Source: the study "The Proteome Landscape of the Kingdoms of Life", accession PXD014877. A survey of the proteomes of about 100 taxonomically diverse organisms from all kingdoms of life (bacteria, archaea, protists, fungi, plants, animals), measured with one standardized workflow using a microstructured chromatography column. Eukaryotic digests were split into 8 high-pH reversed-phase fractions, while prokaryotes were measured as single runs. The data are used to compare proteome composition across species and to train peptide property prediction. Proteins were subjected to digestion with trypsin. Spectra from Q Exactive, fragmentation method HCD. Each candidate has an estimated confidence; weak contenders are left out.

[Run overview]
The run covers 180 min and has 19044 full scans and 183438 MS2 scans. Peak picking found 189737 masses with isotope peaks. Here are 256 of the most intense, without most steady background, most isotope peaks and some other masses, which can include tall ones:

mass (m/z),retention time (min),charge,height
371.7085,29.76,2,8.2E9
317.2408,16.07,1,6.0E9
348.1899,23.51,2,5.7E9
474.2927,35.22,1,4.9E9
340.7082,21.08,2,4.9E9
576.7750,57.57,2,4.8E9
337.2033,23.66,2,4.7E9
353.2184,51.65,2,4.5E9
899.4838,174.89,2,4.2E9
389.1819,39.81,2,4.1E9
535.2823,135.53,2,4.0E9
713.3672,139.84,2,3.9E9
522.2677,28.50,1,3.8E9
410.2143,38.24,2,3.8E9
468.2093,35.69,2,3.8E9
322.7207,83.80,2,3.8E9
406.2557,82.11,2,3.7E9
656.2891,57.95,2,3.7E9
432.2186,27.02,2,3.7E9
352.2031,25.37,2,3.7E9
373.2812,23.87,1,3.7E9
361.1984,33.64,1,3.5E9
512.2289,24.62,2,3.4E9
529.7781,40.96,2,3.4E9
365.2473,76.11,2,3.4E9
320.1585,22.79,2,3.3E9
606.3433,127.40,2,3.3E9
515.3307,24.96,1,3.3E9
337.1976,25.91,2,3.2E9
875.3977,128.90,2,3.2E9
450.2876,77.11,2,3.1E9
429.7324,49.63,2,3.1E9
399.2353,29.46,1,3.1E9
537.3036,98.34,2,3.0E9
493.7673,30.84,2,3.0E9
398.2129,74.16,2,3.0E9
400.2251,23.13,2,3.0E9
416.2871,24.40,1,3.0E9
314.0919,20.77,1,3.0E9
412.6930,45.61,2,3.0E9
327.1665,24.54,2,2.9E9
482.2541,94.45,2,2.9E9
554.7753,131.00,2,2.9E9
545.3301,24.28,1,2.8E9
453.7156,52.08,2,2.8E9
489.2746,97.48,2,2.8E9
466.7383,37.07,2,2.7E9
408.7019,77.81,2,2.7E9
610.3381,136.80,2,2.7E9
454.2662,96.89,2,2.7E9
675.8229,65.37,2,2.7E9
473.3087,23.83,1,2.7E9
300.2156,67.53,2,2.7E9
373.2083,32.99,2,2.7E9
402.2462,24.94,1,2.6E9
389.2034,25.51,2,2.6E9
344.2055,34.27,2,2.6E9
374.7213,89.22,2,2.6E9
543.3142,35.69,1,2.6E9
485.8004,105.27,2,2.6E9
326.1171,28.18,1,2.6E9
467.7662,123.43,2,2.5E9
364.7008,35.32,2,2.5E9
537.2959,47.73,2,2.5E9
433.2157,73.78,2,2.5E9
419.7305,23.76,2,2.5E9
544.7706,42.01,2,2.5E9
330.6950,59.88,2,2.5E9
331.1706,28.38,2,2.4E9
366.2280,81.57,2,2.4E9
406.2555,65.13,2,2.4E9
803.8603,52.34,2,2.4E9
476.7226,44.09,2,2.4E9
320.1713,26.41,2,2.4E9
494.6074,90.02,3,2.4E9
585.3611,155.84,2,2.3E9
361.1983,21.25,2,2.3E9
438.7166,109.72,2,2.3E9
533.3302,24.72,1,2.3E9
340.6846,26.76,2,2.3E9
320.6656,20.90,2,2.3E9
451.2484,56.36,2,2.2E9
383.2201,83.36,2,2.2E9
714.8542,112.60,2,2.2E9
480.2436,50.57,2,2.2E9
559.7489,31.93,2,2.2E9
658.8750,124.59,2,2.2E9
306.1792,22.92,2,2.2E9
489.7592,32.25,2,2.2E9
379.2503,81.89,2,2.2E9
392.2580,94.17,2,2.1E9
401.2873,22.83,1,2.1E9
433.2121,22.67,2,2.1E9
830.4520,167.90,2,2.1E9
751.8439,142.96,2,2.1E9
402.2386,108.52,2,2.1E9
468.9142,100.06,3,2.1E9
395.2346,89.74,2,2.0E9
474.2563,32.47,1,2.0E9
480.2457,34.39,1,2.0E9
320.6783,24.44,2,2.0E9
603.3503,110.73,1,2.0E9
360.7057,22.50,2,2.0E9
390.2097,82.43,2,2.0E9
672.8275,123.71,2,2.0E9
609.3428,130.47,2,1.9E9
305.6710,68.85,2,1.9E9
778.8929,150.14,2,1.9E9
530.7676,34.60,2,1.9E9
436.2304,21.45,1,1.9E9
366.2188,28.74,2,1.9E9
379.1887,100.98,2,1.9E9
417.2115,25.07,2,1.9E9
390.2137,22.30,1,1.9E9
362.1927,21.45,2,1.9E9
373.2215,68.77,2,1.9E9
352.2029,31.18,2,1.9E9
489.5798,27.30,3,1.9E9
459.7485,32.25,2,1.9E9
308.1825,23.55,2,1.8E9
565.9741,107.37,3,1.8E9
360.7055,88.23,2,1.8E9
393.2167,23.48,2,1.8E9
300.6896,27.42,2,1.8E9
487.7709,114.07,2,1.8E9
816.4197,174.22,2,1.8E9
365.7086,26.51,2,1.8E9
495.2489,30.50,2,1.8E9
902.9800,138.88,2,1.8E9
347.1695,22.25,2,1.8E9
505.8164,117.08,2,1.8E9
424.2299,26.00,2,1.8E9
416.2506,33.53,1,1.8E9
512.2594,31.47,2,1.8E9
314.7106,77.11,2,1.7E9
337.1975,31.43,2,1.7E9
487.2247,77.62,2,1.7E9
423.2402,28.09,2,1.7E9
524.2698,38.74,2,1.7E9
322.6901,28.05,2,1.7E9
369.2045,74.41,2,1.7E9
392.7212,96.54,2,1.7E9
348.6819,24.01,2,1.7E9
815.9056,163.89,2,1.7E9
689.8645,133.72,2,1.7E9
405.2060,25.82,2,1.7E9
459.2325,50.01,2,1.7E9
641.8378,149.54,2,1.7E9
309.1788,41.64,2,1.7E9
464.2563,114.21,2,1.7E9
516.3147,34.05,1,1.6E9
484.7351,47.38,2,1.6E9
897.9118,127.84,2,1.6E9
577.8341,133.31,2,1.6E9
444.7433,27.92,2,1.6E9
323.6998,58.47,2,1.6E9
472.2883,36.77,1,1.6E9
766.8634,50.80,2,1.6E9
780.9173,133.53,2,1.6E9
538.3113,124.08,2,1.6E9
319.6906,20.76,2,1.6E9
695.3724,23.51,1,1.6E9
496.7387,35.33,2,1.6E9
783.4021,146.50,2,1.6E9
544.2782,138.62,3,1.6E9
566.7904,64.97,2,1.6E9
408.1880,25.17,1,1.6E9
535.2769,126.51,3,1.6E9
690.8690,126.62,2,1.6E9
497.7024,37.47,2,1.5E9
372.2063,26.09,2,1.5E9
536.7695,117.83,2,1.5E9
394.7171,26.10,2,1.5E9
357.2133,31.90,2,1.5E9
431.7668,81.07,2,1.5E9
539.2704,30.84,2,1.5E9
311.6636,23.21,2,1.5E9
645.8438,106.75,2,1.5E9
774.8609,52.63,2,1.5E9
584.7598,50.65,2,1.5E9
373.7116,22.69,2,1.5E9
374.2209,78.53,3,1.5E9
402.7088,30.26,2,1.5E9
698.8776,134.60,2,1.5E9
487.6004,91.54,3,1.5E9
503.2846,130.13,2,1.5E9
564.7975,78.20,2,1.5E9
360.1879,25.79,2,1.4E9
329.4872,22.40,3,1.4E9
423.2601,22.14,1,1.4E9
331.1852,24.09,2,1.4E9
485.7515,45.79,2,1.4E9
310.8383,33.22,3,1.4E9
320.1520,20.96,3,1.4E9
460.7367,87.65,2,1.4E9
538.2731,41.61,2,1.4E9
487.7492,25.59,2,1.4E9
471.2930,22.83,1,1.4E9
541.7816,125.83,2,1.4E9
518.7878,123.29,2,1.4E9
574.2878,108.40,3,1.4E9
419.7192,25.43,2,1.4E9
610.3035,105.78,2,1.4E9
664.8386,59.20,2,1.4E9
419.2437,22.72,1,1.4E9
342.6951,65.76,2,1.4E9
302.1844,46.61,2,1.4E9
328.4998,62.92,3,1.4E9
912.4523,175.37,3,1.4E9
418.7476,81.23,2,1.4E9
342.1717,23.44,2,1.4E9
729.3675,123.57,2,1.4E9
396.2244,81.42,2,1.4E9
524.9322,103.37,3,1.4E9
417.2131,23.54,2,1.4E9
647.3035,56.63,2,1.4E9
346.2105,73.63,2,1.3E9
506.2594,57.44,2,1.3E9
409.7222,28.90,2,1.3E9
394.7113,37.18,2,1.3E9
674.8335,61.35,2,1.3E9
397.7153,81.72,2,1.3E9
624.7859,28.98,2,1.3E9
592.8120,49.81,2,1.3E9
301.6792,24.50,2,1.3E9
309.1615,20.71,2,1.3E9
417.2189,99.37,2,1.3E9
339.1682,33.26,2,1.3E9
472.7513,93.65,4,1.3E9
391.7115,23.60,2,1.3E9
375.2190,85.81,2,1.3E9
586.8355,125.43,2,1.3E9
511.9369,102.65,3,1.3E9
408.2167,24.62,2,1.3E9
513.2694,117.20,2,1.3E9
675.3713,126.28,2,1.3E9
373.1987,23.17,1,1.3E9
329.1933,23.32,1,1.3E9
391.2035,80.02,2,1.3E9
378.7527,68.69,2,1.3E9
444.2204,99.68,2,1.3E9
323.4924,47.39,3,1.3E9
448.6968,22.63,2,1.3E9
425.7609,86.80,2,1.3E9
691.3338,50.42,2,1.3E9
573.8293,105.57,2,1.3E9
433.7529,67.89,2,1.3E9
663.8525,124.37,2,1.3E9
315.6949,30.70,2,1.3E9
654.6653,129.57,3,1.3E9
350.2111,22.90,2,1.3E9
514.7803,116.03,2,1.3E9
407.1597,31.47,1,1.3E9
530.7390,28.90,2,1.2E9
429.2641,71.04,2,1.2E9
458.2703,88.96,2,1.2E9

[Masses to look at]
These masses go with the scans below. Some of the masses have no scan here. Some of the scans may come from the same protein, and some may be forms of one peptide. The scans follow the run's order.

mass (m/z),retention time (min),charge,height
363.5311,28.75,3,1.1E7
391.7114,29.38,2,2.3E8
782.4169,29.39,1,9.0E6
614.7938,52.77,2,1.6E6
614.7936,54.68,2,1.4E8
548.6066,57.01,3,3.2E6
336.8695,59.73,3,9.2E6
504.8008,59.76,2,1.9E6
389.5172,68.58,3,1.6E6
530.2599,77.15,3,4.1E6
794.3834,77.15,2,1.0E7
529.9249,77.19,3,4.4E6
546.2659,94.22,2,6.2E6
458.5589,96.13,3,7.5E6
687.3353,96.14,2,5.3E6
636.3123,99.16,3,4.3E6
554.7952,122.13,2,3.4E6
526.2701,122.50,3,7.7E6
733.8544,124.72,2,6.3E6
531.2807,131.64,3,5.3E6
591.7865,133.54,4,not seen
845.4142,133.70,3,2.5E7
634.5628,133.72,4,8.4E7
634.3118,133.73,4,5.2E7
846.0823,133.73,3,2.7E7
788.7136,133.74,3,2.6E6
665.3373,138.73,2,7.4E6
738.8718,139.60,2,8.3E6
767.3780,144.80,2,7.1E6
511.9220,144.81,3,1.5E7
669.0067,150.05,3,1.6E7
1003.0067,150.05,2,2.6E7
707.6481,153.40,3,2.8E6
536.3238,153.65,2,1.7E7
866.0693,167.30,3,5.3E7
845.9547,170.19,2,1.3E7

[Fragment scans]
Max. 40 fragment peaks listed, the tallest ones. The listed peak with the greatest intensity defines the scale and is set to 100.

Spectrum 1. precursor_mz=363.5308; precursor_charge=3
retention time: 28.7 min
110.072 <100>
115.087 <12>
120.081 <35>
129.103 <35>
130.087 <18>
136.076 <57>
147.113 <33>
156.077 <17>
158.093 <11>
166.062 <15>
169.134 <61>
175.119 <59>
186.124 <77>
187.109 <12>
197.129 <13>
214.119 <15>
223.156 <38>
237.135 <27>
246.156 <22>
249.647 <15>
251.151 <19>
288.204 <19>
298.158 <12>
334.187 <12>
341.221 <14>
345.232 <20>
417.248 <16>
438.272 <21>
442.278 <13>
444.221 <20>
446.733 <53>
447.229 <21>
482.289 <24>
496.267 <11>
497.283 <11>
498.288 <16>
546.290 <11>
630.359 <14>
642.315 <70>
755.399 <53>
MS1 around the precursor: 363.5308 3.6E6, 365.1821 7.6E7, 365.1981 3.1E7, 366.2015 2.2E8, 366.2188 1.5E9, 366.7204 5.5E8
Putative peptide: PVHIC(cam)HVAR, probability 99%
Fragment annotation:
- 175.119: y1
- 246.156: y2
- 482.289: y4
- 642.315: y5
- 755.399: y6
- 446.733: y7++
- 298.158: y7+++
- 496.267: y8++
- 197.129: b2
- 334.187: b3
- 158.093: y1-NH3
- 169.134: a2
- 223.156: internal-HI-CO
- 237.135: internal-VH
- 251.151: internal-HI
- 110.072: H immonium

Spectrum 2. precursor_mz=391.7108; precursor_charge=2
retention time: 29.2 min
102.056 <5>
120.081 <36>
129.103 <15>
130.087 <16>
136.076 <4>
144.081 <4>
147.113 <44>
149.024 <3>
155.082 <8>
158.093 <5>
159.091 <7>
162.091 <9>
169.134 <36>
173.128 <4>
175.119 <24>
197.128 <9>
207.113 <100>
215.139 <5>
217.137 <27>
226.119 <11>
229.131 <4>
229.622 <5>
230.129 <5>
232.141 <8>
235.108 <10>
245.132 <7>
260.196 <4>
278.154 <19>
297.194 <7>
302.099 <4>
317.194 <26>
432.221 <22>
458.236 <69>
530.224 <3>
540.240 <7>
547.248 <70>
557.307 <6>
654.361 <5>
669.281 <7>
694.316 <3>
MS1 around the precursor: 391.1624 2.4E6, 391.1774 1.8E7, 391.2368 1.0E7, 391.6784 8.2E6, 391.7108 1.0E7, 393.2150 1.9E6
Putative peptide: AGPVPEGR, probability 99%
Fragment annotation:
- 175.119: y1
- 232.141: y2
- 458.236: y4
- 229.622: y4++
- 557.307: y5
- 654.361: y6
- 226.119: b3
- 158.093: y1-NH3
- 102.056: E immonium

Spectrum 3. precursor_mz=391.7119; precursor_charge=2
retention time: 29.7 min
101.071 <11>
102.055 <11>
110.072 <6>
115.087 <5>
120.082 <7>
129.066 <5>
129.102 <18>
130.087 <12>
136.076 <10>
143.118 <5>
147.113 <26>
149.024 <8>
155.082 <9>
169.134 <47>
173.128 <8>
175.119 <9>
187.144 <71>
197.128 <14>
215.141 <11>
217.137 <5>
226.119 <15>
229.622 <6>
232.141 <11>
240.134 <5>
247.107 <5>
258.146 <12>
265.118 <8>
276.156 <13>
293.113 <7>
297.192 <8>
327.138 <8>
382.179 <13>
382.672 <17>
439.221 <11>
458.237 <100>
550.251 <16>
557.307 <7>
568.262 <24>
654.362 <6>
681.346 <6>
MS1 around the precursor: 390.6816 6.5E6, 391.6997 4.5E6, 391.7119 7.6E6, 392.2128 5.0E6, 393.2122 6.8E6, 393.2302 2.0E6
Same precursor as scan 2. Shared peaks include scan 2's b3, y1, y2, y4, y4++, y5 and y6.
Putative peptide: AGPVPEGR, probability 95%
Fragment annotation:
- 175.119: y1
- 232.141: y2
- 458.237: y4
- 229.622: y4++
- 557.307: y5
- 654.362: y6
- 129.066: b2
- 226.119: b3
- 101.071: a2
- 102.055: E immonium

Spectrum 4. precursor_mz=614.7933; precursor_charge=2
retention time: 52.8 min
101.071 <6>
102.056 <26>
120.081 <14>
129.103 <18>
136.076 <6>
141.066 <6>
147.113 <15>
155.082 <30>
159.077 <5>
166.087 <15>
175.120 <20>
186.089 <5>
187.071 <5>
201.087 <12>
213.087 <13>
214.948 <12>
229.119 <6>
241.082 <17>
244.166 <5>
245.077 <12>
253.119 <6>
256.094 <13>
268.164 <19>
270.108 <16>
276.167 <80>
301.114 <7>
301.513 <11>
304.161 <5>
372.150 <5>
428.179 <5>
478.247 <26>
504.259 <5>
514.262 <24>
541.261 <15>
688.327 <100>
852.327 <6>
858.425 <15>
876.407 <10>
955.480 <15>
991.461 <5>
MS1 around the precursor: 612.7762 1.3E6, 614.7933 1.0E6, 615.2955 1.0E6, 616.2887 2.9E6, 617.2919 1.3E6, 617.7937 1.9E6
Putative peptide: ASDPGLPAEDTR, probability 99%
Fragment annotation:
- 175.120: y1
- 276.167: y2
- 688.327: y6
- 858.425: y8
- 955.480: y9
- 478.247: y9++
- 159.077: b2
- 428.179: b5
- 541.261: b6
- 141.066: b2-H2O
- 256.094: b3-H2O
- 155.082: internal-PG
- 201.087: internal-AE
- 213.087: internal-DP
- 245.077: internal-ED
- 268.164: internal-PGL
- 270.108: internal-DPG
- 102.056: E immonium

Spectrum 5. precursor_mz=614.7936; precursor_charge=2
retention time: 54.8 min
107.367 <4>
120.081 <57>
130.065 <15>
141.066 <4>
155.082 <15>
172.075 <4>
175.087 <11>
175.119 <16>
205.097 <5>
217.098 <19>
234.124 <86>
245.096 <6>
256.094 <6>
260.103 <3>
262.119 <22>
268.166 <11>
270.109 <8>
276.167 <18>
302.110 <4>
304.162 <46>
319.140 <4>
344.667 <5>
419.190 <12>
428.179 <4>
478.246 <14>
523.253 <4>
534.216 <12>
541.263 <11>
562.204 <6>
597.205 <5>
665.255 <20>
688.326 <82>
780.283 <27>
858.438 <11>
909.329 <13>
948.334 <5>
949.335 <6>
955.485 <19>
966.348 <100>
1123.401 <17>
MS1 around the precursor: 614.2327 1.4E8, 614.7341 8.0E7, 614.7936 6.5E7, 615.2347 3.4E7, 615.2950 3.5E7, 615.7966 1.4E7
The same precursor as scan 4, but 2 min later. The peaks in common include scan 4's b5, b6, y1, y2, y6, y8, y9 and y9++.
Putative peptide: ASDPGLPAEDTR, probability 99%
Fragment annotation:
- 175.119: y1
- 276.167: y2
- 688.326: y6
- 344.667: y6++
- 858.438: y8
- 955.485: y9
- 478.246: y9++
- 428.179: b5
- 541.263: b6
- 141.066: b2-H2O
- 256.094: b3-H2O
- 523.253: b6-H2O
- 268.166: internal-PGL
- 270.109: internal-DPG

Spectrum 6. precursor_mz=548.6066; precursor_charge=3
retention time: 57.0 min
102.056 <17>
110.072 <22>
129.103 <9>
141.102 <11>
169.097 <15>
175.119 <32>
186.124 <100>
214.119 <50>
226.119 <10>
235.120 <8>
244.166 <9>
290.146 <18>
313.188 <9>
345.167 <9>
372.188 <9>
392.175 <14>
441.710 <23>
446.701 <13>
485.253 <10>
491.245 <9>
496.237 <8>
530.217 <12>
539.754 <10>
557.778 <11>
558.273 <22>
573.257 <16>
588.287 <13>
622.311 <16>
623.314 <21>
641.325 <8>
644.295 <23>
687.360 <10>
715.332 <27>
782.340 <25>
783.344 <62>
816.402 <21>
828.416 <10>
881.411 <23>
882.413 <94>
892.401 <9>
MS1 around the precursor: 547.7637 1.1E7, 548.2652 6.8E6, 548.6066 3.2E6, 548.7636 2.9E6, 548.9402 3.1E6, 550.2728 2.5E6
Putative peptide: HPQPGAVELAATHC(cam)R, probability 99%
Fragment annotation:
- 175.119: y1
- 573.257: y4
- 644.295: y5
- 715.332: y6
- 828.416: y7
- 641.325: y12++
- 235.120: b2
- 588.287: b6
- 687.360: b7
- 816.402: b8
- 345.167: b3-H2O
- 226.119: internal-PGA
- 102.056: E immonium
- 110.072: H immonium

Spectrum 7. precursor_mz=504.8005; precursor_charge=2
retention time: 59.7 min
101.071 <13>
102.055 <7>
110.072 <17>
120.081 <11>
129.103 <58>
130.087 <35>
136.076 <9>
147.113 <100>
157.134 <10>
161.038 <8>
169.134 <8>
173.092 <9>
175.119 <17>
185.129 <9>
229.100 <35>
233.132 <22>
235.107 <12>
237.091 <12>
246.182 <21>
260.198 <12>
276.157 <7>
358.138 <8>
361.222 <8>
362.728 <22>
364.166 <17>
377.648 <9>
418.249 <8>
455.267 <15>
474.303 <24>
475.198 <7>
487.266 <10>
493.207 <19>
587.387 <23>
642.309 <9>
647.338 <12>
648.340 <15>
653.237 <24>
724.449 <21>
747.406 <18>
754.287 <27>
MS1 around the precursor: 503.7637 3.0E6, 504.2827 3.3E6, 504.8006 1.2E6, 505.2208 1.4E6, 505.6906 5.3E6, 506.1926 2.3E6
Putative peptide: VGQHILSVR, probability 99%
Fragment annotation:
- 175.119: y1
- 361.222: y3
- 474.303: y4
- 587.387: y5
- 724.449: y6
- 362.728: y6++
- 455.267: y8++
- 129.103: a2
- 101.071: Q immonium
- 110.072: H immonium

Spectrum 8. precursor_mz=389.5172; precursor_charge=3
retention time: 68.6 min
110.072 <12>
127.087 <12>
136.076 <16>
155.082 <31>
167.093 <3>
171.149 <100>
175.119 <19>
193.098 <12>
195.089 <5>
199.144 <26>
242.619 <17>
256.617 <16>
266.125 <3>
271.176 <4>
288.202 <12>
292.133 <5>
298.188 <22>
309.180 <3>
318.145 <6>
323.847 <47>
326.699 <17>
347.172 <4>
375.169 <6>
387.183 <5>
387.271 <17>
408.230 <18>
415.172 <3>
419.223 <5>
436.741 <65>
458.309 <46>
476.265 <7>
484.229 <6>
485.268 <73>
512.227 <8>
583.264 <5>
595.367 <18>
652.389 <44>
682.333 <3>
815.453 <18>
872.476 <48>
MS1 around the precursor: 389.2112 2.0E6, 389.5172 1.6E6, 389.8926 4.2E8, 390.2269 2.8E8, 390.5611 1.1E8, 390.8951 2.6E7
Putative peptide: not identified

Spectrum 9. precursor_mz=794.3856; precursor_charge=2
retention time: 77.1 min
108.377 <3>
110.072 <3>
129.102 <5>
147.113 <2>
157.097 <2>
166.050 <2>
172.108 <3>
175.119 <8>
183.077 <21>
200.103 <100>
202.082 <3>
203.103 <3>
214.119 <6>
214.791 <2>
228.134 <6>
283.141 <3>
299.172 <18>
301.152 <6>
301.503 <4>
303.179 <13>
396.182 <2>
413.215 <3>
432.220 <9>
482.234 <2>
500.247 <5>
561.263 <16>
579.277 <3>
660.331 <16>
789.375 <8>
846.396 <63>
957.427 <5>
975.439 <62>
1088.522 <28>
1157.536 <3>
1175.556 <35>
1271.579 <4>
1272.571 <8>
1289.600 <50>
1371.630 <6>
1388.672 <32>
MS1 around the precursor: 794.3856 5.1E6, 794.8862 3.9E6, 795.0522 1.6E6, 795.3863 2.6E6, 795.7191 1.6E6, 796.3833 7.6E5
Putative peptide: AQVNSLEGEVEEQR, probability 99%
Fragment annotation:
- 175.119: y1
- 303.179: y2
- 432.220: y3
- 561.263: y4
- 660.331: y5
- 789.375: y6
- 846.396: y7
- 975.439: y8
- 1088.522: y9
- 1175.556: y10
- 1289.600: y11
- 1388.672: y12
- 200.103: b2
- 299.172: b3
- 413.215: b4
- 500.247: b5
- 957.427: y8-H2O
- 1157.536: y10-H2O
- 579.277: y10-H2O++
- 1271.579: y11-H2O
- 1272.571: y11-NH3
- 1371.630: y12-NH3
- 183.077: b2-NH3
- 482.234: b5-H2O
- 172.108: a2
- 202.082: internal-NS
- 214.119: internal-VN
- 228.134: internal-QV
- 283.141: internal-VNS-H2O
- 301.152: internal-VNS

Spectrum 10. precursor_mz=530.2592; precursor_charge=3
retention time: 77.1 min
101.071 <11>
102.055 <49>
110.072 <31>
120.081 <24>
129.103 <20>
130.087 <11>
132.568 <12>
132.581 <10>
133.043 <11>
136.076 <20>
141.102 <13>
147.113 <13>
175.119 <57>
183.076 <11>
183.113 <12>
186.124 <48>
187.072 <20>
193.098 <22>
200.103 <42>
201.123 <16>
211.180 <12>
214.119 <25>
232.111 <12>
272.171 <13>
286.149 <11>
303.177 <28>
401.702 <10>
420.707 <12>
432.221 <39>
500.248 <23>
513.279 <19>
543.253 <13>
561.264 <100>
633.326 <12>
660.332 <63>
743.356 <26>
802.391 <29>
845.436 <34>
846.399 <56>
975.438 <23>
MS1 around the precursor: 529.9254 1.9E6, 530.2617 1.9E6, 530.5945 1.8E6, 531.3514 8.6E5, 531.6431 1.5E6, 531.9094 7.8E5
Putative peptide: AQVNSLEGEVEEQR selected as M+1, probability 99%
Fragment annotation:
- 175.119: y1
- 303.177: y2
- 432.221: y3
- 561.264: y4
- 660.332: y5
- 846.399: y7
- 975.438: y8
- 200.103: b2
- 500.248: b5
- 286.149: y2-NH3
- 543.253: y4-H2O
- 183.076: b2-NH3
- 183.113: internal-SL-H2O
- 186.124: internal-VN-CO
- 187.072: internal-EG
- 201.123: internal-SL
- 214.119: internal-VN
- 101.071: Q immonium
- 102.055: E immonium

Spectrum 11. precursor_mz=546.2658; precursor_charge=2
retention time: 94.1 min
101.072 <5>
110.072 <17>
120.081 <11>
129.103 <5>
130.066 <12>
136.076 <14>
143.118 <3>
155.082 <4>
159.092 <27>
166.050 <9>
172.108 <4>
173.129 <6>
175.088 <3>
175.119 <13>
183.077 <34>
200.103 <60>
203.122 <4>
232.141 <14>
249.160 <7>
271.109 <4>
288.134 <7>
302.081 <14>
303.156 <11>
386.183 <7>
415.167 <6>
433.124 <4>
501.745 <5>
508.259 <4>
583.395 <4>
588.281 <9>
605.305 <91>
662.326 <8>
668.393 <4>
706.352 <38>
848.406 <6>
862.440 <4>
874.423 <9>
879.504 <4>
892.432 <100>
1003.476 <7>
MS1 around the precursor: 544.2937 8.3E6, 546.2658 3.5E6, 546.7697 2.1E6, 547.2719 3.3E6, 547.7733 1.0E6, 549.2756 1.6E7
Putative peptide: AQWTPFEGR, probability 99%
Fragment annotation:
- 175.119: y1
- 232.141: y2
- 605.305: y5
- 303.156: y5++
- 706.352: y6
- 892.432: y7
- 200.103: b2
- 386.183: b3
- 588.281: y5-NH3
- 874.423: y7-H2O
- 501.745: y8-H2O++
- 183.077: b2-NH3
- 172.108: a2
- 288.134: internal-WT
- 101.072: Q immonium
- 120.081: F immonium
- 159.092: W immonium

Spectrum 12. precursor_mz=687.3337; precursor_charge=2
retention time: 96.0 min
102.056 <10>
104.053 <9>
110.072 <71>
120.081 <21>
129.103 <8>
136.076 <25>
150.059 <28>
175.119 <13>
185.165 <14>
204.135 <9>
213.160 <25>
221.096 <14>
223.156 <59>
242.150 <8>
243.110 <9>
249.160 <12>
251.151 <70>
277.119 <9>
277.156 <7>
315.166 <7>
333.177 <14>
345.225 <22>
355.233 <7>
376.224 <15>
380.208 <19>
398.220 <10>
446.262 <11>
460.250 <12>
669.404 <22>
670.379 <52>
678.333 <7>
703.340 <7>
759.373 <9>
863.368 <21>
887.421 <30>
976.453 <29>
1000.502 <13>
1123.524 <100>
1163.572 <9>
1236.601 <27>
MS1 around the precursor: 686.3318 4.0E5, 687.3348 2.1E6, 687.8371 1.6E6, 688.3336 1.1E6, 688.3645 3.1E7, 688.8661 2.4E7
Putative peptide: HLFLC(cam)QDDLGR, probability 99%
Fragment annotation:
- 175.119: y1
- 345.225: y3
- 460.250: y4
- 703.340: y6
- 863.368: y7
- 976.453: y8
- 1123.524: y9
- 1236.601: y10
- 251.151: b2
- 398.220: b3
- 380.208: b3-H2O
- 223.156: a2
- 678.333: precursor-H2O++
- 110.072: H immonium
- 120.081: F immonium

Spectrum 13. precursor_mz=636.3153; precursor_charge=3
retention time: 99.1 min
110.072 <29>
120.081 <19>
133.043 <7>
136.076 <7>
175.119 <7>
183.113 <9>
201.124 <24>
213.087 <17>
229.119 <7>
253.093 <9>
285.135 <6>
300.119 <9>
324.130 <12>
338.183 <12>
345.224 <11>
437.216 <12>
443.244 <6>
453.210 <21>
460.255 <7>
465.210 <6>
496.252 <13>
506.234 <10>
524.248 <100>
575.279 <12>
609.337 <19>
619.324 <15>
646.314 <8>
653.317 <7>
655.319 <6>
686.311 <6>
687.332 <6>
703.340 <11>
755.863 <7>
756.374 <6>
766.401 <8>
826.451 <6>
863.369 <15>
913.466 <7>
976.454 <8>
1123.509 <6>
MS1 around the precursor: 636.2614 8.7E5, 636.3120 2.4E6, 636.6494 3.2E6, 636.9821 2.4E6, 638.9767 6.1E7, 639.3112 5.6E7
Relative to scan 12, this peptide measures about 533.27 Da heavier. The peaks in common include scan 12's y1, y3, y4, y6, y7, y8 and y9.
Putative peptide: EVAPHHLFLC(cam)QDDLGR, probability 99%
Fragment annotation:
- 175.119: y1
- 345.224: y3
- 460.255: y4
- 575.279: y5
- 703.340: y6
- 863.369: y7
- 976.454: y8
- 1123.509: y9
- 687.332: y11++
- 755.863: y12++
- 229.119: b2
- 686.311: y6-NH3
- 653.317: b6-H2O
- 766.401: b7-H2O
- 913.466: b8-H2O
- 201.124: a2
- 110.072: H immonium
- 120.081: F immonium
- 133.043: C(cam) immonium

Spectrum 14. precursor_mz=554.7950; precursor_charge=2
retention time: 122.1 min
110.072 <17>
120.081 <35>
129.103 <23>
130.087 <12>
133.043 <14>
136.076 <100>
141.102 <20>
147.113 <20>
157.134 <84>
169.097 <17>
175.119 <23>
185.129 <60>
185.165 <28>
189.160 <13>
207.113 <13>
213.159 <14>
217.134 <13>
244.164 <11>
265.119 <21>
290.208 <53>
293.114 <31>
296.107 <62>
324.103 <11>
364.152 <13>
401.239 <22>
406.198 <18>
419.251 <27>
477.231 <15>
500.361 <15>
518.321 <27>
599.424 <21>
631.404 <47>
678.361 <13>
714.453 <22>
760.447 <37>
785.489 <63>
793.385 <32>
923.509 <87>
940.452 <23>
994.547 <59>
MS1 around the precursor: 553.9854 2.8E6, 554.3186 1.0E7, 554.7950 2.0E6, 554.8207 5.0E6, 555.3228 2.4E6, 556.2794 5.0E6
Putative peptide: C(cam)YADVLVLR, probability 70%; C(cam)YADVIVLR, probability 30%
Fragment annotation for the leading candidate:
- 175.119: y1
- 500.361: y4
- 599.424: y5
- 714.453: y6
- 785.489: y7
- 324.103: b2
- 133.043: a1
- 296.107: a2
- 136.076: Y immonium

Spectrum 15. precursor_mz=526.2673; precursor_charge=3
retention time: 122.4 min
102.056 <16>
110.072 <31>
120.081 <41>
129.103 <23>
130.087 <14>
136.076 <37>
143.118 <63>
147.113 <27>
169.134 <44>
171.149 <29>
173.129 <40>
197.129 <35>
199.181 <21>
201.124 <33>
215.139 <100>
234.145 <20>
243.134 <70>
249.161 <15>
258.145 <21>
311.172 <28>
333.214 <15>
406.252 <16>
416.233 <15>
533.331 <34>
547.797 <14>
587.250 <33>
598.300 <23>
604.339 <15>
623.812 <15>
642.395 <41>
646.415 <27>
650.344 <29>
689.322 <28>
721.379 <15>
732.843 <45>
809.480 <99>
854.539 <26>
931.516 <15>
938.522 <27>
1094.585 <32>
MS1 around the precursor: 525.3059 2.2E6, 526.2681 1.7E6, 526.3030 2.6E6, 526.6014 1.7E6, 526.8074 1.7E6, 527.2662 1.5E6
Putative peptide: GIPVTC(cam)EVAPHHLF, probability 40%; GLPVTC(cam)EVAPHHLF, probability 15%; other, probability 45%
Fragment annotation for the leading candidate:
- 416.233: y3
- 650.344: y5
- 721.379: y6
- 143.118: a2
- 102.056: E immonium
- 110.072: H immonium
- 120.081: F immonium

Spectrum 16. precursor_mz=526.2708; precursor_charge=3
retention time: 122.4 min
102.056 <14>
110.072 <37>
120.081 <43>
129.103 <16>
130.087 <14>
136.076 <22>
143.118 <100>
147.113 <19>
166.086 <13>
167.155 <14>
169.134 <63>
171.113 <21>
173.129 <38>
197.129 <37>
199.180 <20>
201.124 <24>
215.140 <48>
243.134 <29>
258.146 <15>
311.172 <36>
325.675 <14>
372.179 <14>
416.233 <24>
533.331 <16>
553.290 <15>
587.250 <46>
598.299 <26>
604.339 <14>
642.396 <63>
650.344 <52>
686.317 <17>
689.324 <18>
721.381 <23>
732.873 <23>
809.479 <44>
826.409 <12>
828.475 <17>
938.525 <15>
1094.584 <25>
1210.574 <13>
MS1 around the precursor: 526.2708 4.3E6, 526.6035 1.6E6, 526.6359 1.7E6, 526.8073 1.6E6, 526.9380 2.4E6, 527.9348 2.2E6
Putative peptide: GIPVTC(cam)EVAPHHLF, probability 70%; GLPVTC(cam)EVAPHHLF, probability 30%
Fragment annotation for the leading candidate:
- 166.086: y1
- 416.233: y3
- 553.290: y4
- 650.344: y5
- 325.675: y5++
- 721.381: y6
- 1210.574: y10
- 171.113: b2
- 143.118: a2
- 372.179: internal-PHH
- 587.250: internal-PVTC(cam)E
- 686.317: internal-PVTC(cam)EV
- 102.056: E immonium
- 110.072: H immonium
- 120.081: F immonium

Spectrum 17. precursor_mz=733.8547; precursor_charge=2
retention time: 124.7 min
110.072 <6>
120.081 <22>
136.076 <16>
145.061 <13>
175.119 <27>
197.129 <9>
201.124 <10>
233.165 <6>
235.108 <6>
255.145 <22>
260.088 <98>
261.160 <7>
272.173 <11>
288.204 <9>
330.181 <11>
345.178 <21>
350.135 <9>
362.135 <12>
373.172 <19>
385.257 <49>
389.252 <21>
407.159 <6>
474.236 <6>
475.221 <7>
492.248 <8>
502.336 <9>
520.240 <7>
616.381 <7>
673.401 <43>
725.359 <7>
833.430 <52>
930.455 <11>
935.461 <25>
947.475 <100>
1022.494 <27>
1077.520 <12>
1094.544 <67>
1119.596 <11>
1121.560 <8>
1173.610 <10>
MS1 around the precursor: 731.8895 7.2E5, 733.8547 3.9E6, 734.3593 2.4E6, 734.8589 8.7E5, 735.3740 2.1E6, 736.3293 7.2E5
Putative peptide: SGDLFNC(cam)GNLTIR, probability 99%
Fragment annotation:
- 175.119: y1
- 288.204: y2
- 389.252: y3
- 502.336: y4
- 616.381: y5
- 673.401: y6
- 833.430: y7
- 947.475: y8
- 474.236: y8++
- 1094.544: y9
- 145.061: b2
- 260.088: b3
- 373.172: b4
- 520.240: b5
- 930.455: y8-NH3
- 1077.520: y9-NH3
- 345.178: a4
- 492.248: a5
- 233.165: internal-LF-CO
- 261.160: internal-LF
- 120.081: F immonium

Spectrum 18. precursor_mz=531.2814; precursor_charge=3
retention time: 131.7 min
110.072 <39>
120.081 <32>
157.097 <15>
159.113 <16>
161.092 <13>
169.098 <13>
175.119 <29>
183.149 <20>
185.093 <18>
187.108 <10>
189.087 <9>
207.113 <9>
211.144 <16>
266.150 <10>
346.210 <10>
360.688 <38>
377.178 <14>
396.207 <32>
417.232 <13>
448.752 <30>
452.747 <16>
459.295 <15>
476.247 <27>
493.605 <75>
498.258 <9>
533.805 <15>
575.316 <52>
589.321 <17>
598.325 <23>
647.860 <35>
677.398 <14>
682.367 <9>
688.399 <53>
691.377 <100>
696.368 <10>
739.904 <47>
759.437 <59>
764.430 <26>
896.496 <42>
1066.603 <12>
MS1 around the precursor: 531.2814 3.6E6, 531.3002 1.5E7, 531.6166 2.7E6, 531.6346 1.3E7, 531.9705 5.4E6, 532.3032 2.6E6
Putative peptide: TSPAITDAASFALAQK, probability 80%; other, probability 20%
Fragment annotation:
- 346.210: y3
- 459.295: y4
- 677.398: y6
- 764.430: y7
- 189.087: b2
- 161.092: a2
- 120.081: F immonium

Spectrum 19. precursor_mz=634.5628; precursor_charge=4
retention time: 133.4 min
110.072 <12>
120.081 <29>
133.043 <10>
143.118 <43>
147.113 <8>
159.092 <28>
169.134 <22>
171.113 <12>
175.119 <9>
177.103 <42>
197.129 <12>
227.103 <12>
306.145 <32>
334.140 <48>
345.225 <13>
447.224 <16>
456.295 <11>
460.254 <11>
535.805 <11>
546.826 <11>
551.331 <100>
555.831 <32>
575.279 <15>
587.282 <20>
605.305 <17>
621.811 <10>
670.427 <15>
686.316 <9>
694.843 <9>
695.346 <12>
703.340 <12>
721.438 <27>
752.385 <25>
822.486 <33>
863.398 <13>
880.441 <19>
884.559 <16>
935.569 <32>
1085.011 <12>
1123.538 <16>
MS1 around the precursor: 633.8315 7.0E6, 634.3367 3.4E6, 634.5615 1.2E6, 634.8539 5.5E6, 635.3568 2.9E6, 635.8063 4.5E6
Putative peptide: GIPVTC(cam)EVAPHHLFLC(cam)QDDLGR selected as M+1, probability 90%
Fragment annotation:
- 175.119: y1
- 345.225: y3
- 460.254: y4
- 575.279: y5
- 703.340: y6
- 171.113: b2
- 686.316: y6-NH3
- 880.441: y15-H2O++
- 143.118: a2
- 110.072: H immonium
- 120.081: F immonium
- 133.043: C(cam) immonium

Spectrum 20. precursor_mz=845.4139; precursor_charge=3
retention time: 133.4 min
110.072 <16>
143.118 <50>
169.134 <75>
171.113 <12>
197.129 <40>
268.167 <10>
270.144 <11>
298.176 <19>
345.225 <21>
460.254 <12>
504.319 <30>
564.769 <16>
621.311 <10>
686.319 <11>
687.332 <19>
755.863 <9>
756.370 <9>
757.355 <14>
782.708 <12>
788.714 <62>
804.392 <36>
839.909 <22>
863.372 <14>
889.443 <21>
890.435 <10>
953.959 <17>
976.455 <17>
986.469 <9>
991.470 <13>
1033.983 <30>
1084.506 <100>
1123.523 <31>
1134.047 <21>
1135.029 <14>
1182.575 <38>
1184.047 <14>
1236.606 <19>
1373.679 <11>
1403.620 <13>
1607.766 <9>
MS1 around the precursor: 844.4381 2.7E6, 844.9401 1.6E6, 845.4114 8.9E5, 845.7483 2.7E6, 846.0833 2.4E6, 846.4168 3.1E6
Against scan 13, the neutral mass is about 627.30 Da heavier. Shared peaks include that scan's y3, y4, y7, y8, y9, y11++ and y12++.
Putative peptide: GIPVTC(cam)EVAPHHLFLC(cam)QDDLGR, probability 99%
Fragment annotation:
- 345.225: y3
- 460.254: y4
- 863.372: y7
- 976.455: y8
- 1123.523: y9
- 1236.606: y10
- 1373.679: y11
- 687.332: y11++
- 755.863: y12++
- 1607.766: y13
- 804.392: y13++
- 839.909: y14++
- 889.443: y15++
- 953.959: y16++
- 1033.983: y17++
- 1084.506: y18++
- 1134.047: y19++
- 1182.575: y20++
- 788.714: y20+++
- 171.113: b2
- 268.167: b3
- 757.355: b7
- 686.319: y6-NH3
- 143.118: a2
- 169.134: internal-PV-CO
- 197.129: internal-PV
- 298.176: internal-PVT
- 110.072: H immonium
- 756.370: y12++ isotope

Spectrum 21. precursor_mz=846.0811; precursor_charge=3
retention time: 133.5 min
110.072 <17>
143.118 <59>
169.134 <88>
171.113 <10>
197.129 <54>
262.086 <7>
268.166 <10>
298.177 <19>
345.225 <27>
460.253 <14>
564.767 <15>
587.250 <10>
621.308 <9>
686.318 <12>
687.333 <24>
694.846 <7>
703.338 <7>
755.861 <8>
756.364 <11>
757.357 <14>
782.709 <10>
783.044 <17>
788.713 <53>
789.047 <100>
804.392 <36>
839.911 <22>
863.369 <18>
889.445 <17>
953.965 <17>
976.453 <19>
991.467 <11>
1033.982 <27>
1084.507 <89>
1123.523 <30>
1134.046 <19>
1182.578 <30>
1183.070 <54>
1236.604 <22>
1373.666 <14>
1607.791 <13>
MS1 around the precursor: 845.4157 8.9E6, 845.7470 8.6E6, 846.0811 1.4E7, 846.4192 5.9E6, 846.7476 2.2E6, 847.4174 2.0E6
Putative peptide: GIPVTC(cam)EVAPHHLFLC(cam)QDDLGR selected as M+2, probability 99%
Fragment annotation:
- 345.225: y3
- 460.253: y4
- 703.338: y6
- 863.369: y7
- 976.453: y8
- 1123.523: y9
- 1236.604: y10
- 1373.666: y11
- 687.333: y11++
- 755.861: y12++
- 1607.791: y13
- 804.392: y13++
- 839.911: y14++
- 889.445: y15++
- 953.965: y16++
- 1033.982: y17++
- 1084.507: y18++
- 1134.046: y19++
- 756.364: y19+++
- 788.713: y20+++
- 171.113: b2
- 268.166: b3
- 757.357: b7
- 686.318: y6-NH3
- 143.118: a2
- 169.134: internal-PV-CO
- 197.129: internal-PV
- 262.086: internal-TC(cam)
- 298.177: internal-PVT
- 587.250: internal-PVTC(cam)E
- 110.072: H immonium
- 789.047: y20+++ isotope

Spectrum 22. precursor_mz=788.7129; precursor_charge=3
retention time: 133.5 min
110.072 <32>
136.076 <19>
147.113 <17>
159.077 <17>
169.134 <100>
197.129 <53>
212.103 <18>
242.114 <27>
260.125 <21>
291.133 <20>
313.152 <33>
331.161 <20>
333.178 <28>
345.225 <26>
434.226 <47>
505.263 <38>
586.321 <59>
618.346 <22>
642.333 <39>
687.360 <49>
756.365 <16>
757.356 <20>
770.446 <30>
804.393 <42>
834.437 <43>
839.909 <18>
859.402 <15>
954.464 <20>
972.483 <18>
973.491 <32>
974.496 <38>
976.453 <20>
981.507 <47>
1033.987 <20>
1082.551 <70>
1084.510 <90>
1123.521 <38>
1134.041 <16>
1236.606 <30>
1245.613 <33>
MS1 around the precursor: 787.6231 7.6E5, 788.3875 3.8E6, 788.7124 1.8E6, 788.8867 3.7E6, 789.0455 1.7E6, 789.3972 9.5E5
Compared with scan 20, this peptide measures about 170.10 Da lighter. The peaks in common include scan 20's y8, y9, y10, y13++, y14++, y17++, y18++ and y19++.
Putative peptide: PVTC(cam)EVAPHHLFLC(cam)QDDLGR, probability 90%
Fragment annotation:
- 345.225: y3
- 976.453: y8
- 1123.521: y9
- 1236.606: y10
- 804.393: y13++
- 839.909: y14++
- 1033.987: y17++
- 1084.510: y18++
- 1134.041: y19++
- 756.365: y19+++
- 197.129: b2
- 757.356: b7
- 169.134: a2
- 110.072: H immonium

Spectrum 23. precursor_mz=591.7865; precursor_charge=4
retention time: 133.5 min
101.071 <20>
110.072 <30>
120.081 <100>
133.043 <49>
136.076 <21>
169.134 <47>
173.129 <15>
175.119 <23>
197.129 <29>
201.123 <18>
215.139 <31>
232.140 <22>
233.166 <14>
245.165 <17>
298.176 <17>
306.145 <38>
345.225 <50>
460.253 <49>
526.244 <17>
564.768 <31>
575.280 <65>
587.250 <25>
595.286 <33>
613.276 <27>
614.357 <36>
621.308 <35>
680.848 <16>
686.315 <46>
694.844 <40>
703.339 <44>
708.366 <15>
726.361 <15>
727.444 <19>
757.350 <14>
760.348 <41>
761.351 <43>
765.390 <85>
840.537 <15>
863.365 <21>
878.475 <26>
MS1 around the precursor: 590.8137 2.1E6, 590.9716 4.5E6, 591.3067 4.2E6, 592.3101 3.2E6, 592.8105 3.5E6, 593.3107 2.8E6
Same neutral mass as scan 22, at another charge and at about the same time. Recurring here: that scan's b2, b7 and y3.
Putative peptide: PVTC(cam)EVAPHHLFLC(cam)QDDLGR, probability 99%
Fragment annotation:
- 175.119: y1
- 232.140: y2
- 345.225: y3
- 460.253: y4
- 575.280: y5
- 703.339: y6
- 863.365: y7
- 197.129: b2
- 298.176: b3
- 587.250: b5
- 686.315: b6
- 757.350: b7
- 564.768: b10++
- 621.308: b11++
- 694.844: b12++
- 169.134: a2
- 173.129: internal-VT-CO
- 201.123: internal-VT
- 101.071: Q immonium
- 110.072: H immonium
- 120.081: F immonium
- 133.043: C(cam) immonium

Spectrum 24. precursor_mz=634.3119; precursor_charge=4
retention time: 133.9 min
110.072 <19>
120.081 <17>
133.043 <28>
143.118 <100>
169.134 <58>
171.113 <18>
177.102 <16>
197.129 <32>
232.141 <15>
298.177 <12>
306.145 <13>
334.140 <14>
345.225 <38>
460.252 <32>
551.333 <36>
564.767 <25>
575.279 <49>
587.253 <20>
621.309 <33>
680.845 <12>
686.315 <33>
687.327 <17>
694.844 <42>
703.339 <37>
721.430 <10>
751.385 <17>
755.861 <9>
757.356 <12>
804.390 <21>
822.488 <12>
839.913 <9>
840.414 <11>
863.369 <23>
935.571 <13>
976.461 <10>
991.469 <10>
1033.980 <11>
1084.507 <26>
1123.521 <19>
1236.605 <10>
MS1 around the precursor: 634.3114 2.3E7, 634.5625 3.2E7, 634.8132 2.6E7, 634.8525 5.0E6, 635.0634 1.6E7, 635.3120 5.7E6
Same neutral mass as scan 20, in a different charge state and at about the same time. Shared peaks include that scan's y8, y9, y10, y12++, y13++, y14++, y17++ and y18++.
Putative peptide: GIPVTC(cam)EVAPHHLFLC(cam)QDDLGR, probability 99%
Fragment annotation:
- 232.141: y2
- 345.225: y3
- 460.252: y4
- 575.279: y5
- 703.339: y6
- 863.369: y7
- 976.461: y8
- 1123.521: y9
- 1236.605: y10
- 755.861: y12++
- 804.390: y13++
- 839.913: y14++
- 1033.980: y17++
- 1084.507: y18++
- 171.113: b2
- 757.356: b7
- 686.315: y6-NH3
- 143.118: a2
- 169.134: internal-PV-CO
- 197.129: internal-PV
- 298.177: internal-PVT
- 587.253: internal-PVTC(cam)E
- 110.072: H immonium
- 120.081: F immonium
- 133.043: C(cam) immonium
- 840.414: y14++ isotope

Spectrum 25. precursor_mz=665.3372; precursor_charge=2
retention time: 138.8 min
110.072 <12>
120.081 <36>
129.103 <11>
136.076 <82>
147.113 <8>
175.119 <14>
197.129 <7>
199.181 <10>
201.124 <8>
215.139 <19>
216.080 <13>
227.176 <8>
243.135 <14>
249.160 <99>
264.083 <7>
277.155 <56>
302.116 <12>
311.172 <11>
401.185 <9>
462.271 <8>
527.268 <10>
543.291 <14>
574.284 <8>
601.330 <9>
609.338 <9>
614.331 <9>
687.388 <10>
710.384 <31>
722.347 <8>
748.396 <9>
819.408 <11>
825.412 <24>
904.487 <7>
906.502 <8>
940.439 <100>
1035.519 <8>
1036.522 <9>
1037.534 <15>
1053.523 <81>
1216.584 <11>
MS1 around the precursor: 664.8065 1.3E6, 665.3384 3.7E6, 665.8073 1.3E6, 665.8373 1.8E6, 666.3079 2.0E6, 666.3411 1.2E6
Putative peptide: LYLN(deam)DTFSSLR, probability 99%
Fragment annotation:
- 175.119: y1
- 462.271: y4
- 609.338: y5
- 710.384: y6
- 825.412: y7
- 940.439: y8
- 1053.523: y9
- 527.268: y9++
- 1216.584: y10
- 277.155: b2
- 1035.519: y9-H2O
- 249.160: a2
- 201.124: internal-SL
- 120.081: F immonium
- 136.076: Y immonium
- 1036.522: y9-H2O isotope

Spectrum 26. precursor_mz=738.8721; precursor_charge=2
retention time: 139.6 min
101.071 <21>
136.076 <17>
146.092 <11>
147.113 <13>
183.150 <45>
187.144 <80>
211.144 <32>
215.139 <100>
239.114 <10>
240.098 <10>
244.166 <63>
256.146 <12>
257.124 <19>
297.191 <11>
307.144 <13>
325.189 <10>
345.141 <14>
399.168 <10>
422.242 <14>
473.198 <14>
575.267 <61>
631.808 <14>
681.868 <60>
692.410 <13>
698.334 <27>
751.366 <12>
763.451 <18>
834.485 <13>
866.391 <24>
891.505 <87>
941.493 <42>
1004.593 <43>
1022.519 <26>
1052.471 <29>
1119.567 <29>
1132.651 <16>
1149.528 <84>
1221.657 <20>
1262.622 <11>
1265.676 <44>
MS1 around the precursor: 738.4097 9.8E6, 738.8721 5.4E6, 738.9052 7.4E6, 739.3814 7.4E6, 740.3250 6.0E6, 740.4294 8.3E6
Putative peptide: TILPWDTETIC(cam)K, probability 99%
Fragment annotation:
- 147.113: y1
- 307.144: y2
- 751.366: y6
- 866.391: y7
- 1052.471: y8
- 1149.528: y9
- 575.267: y9++
- 1262.622: y10
- 631.808: y10++
- 215.139: b2
- 187.144: a2
- 399.168: internal-PWD
Probable co-eluting peptide: TDQQLGAALQYLR [z=2] - b3 345.141, b4 473.198, y5 692.410, y6 763.451, y7 834.485, y8 891.505, y9 1004.593, y10 1132.651

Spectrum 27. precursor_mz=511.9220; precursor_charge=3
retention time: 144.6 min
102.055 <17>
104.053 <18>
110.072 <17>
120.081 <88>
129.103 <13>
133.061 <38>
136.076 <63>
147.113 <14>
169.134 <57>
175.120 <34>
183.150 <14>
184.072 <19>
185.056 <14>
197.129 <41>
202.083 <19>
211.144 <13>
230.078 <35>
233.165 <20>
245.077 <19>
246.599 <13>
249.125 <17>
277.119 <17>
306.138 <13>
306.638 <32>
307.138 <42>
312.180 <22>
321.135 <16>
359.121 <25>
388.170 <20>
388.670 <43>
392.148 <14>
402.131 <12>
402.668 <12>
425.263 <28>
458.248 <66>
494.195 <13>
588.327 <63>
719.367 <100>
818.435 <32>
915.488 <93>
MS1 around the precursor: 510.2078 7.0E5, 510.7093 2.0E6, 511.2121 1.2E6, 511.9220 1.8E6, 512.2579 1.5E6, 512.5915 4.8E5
Putative peptide: NDEFLPVMYIHR, probability 99%
Fragment annotation:
- 175.120: y1
- 312.180: y2
- 425.263: y3
- 588.327: y4
- 719.367: y5
- 818.435: y6
- 915.488: y7
- 458.248: y7++
- 230.078: b2
- 359.121: b3
- 202.083: a2
- 169.134: internal-PV-CO
- 183.150: internal-LP-CO
- 197.129: internal-PV
- 211.144: internal-LP
- 245.077: internal-DE
- 249.125: internal-EF-CO
- 277.119: internal-EF
- 392.148: internal-DEF
- 102.055: E immonium
- 104.053: M immonium
- 110.072: H immonium
- 120.081: F immonium
- 136.076: Y immonium

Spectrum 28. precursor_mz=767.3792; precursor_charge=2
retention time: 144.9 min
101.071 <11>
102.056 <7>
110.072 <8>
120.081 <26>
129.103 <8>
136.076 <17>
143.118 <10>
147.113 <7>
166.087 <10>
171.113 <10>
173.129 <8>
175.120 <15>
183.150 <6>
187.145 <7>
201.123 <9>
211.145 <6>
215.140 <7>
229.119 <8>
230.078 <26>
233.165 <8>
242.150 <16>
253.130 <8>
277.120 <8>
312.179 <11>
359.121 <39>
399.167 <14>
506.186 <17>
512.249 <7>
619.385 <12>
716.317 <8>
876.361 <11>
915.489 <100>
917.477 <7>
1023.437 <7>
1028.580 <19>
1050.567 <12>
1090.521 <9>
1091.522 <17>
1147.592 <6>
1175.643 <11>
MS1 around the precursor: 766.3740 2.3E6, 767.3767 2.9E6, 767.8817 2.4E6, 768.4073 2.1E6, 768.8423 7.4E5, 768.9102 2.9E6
Same neutral mass as scan 27, in a different charge state and at about the same time. Shared peaks include that scan's b2, b3, y1, y2 and y7.
Putative peptide: NDEFLPVMYIHR, probability 99%
Fragment annotation:
- 175.120: y1
- 312.179: y2
- 915.489: y7
- 1028.580: y8
- 1175.643: y9
- 230.078: b2
- 359.121: b3
- 506.186: b4
- 183.150: internal-LP-CO
- 211.145: internal-LP
- 277.120: internal-EF
- 102.056: E immonium
- 110.072: H immonium
- 120.081: F immonium
- 136.076: Y immonium

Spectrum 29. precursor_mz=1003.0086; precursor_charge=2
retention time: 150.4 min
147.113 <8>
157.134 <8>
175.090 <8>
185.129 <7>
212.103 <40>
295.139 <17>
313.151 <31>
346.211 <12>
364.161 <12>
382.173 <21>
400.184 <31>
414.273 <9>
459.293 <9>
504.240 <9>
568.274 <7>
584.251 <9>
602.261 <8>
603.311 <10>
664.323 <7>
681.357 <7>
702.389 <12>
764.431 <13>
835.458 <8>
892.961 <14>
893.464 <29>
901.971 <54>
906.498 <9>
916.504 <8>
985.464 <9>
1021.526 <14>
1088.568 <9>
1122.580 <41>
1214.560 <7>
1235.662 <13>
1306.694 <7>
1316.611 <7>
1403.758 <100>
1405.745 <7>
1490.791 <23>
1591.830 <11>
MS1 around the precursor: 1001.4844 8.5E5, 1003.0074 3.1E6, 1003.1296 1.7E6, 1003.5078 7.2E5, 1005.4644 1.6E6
Putative peptide: AMPNTSPAITDAASFALAQK, probability 99%
Fragment annotation:
- 147.113: y1
- 346.211: y3
- 459.293: y4
- 764.431: y7
- 835.458: y8
- 906.498: y9
- 1021.526: y10
- 1122.580: y11
- 1235.662: y12
- 1306.694: y13
- 1403.758: y14
- 702.389: y14++
- 1490.791: y15
- 1591.830: y16
- 901.971: y18++
- 602.261: b6
- 892.961: y18-H2O++
- 893.464: y18-NH3++
- 584.251: b6-H2O
- 175.090: a2
- 157.134: internal-AI-CO
- 185.129: internal-AI
- 212.103: internal-PN
- 295.139: internal-PNT-H2O
- 313.151: internal-PNT
- 400.184: internal-PNTS
- 568.274: internal-PNTSPA

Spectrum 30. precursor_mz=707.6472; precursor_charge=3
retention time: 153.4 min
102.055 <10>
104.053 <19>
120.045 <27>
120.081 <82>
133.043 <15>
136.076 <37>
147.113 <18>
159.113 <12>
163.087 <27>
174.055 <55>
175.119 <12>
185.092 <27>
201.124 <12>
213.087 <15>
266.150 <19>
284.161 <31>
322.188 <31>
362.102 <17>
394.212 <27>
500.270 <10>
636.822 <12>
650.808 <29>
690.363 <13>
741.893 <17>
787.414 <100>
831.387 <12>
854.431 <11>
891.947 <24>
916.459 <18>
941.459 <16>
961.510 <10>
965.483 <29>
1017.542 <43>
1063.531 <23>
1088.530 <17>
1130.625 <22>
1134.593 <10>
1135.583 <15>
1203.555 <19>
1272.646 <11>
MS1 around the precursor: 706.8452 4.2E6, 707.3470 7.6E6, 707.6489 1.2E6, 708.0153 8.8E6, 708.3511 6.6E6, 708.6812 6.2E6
Putative peptide: MDDVSLWM(ox)EHFQQWPR, probability 60%; other, probability 40%
Fragment annotation:
- 175.119: y1
- 362.102: b3
- 102.055: E immonium
- 104.053: M immonium
- 120.081: F immonium

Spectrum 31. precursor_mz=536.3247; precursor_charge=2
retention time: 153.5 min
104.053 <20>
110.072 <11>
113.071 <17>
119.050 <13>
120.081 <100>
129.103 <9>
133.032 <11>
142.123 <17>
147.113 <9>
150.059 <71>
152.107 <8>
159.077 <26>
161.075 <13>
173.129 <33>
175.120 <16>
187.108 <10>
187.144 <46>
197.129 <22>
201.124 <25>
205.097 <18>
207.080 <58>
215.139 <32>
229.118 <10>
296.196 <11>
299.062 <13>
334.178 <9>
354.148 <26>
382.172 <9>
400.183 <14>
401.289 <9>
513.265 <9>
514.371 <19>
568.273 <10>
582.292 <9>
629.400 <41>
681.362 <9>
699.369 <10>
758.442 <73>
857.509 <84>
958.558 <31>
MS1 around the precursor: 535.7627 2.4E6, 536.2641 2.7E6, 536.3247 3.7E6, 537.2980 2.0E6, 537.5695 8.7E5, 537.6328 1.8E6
Putative peptide: LTVEDIILR, probability 99%
Fragment annotation:
- 175.120: y1
- 401.289: y3
- 514.371: y4
- 629.400: y5
- 758.442: y6
- 857.509: y7
- 958.558: y8
- 215.139: b2
- 197.129: b2-H2O
- 296.196: b3-H2O
- 187.144: a2

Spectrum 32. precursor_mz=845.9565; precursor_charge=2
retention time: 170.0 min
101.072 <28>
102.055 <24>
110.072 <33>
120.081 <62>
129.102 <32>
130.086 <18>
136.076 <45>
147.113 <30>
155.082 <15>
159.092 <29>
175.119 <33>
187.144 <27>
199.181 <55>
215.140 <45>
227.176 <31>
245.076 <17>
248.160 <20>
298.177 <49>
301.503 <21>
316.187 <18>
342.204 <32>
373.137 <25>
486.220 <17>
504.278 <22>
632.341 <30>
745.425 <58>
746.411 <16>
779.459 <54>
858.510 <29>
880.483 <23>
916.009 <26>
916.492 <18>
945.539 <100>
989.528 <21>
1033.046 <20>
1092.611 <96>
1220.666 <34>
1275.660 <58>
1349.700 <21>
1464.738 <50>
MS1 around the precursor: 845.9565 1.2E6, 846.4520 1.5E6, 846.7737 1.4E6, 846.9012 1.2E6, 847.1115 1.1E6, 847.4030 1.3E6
Putative peptide: LLDEQFSILQETVR, probability 99%
Fragment annotation:
- 175.119: y1
- 504.278: y4
- 632.341: y5
- 745.425: y6
- 858.510: y7
- 945.539: y8
- 1092.611: y9
- 1220.666: y10
- 1349.700: y11
- 1464.738: y12
- 227.176: b2
- 342.204: b3
- 199.181: a2
- 245.076: internal-DE
- 373.137: internal-DEQ
- 486.220: internal-LDEQ
- 101.072: Q immonium
- 102.055: E immonium
- 120.081: F immonium

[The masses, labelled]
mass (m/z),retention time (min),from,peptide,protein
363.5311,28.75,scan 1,PVHIC(cam)HVAR,CAD
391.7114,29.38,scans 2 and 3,AGPVPEGR,CAD
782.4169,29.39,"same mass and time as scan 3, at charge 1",AGPVPEGR,CAD
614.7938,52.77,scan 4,ASDPGLPAEDTR,CAD
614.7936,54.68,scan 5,ASDPGLPAEDTR,CAD
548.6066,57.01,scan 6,HPQPGAVELAATHC(cam)R,CAD
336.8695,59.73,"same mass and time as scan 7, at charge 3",VGQHILSVR,CAD
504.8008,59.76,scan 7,VGQHILSVR,CAD
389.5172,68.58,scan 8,unassigned,-
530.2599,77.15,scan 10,AQVNSLEGEVEEQR selected as M+1,HIP1R
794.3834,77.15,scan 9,AQVNSLEGEVEEQR,HIP1R
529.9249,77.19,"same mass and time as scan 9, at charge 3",AQVNSLEGEVEEQR,HIP1R
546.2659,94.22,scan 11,AQWTPFEGR,CAD
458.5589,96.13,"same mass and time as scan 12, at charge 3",HLFLC(cam)QDDLGR,CAD
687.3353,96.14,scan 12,HLFLC(cam)QDDLGR,CAD
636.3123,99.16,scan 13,EVAPHHLFLC(cam)QDDLGR,CAD
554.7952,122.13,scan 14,C(cam)YADVLVLR (I or L uncertain),CAD
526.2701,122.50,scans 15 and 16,GIPVTC(cam)EVAPHHLF (I or L uncertain),CAD
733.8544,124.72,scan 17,SGDLFNC(cam)GNLTIR,"2-oxoisovalerate dehydrogenase subunit beta, mitochondrial (Q98UJ7)"
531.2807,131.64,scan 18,TSPAITDAASFALAQK (uncertain),"CAD, if the peptide is right"
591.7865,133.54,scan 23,PVTC(cam)EVAPHHLFLC(cam)QDDLGR,CAD
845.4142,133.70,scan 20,GIPVTC(cam)EVAPHHLFLC(cam)QDDLGR,CAD
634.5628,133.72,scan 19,GIPVTC(cam)EVAPHHLFLC(cam)QDDLGR selected as M+1,CAD
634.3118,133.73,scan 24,GIPVTC(cam)EVAPHHLFLC(cam)QDDLGR,CAD
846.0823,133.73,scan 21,GIPVTC(cam)EVAPHHLFLC(cam)QDDLGR selected as M+2,CAD
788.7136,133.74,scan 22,PVTC(cam)EVAPHHLFLC(cam)QDDLGR,CAD
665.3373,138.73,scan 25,LYLN(deam)DTFSSLR,CAD
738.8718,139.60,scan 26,TILPWDTETIC(cam)K,"2-oxoisovalerate dehydrogenase subunit beta, mitochondrial (Q98UJ7)"
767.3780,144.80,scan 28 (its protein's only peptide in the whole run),NDEFLPVMYIHR,SNIP1 (rests on one peptide)
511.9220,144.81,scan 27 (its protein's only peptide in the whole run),NDEFLPVMYIHR,SNIP1 (rests on one peptide)
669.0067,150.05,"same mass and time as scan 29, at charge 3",AMPNTSPAITDAASFALAQK,CAD
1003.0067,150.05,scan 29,AMPNTSPAITDAASFALAQK,CAD
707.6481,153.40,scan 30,MDDVSLWM(ox)EHFQQWPR (uncertain),"CAD, if the peptide is right"
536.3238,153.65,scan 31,LTVEDIILR,CAD
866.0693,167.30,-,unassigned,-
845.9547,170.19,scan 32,LLDEQFSILQETVR,HIP1R

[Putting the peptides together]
- Scans 1, 2, 3, 4, 5, 6, 7, 11, 12, 13, 14, 16, 19, 20, 21, 22, 23, 24, 25, 29 and 31: 15 peptides of Multifunctional protein CAD (CAD, A0A8V0Y085). These scans cover residues 1602-1621, 1657-1667, 1709-1717, 1731-1752, 1823-1831, 1869-1877, 1954-1961, 1971-1982, 2053-2061 and 2147-2170 of its 2356 residues. Scans 15, 18 and 30 may belong here too.
- Scans 9, 10 and 32: 2 peptides of Huntingtin-interacting protein 1-related protein (HIP1R, A0A8V1A8T3). These scans cover residues 384-397 and 614-627 of its 1069 residues.
- Scans 17 and 26: 2 peptides of 2-oxoisovalerate dehydrogenase subunit beta, mitochondrial (Q98UJ7). These scans cover residues 171-183 and 306-317 of its 392 residues.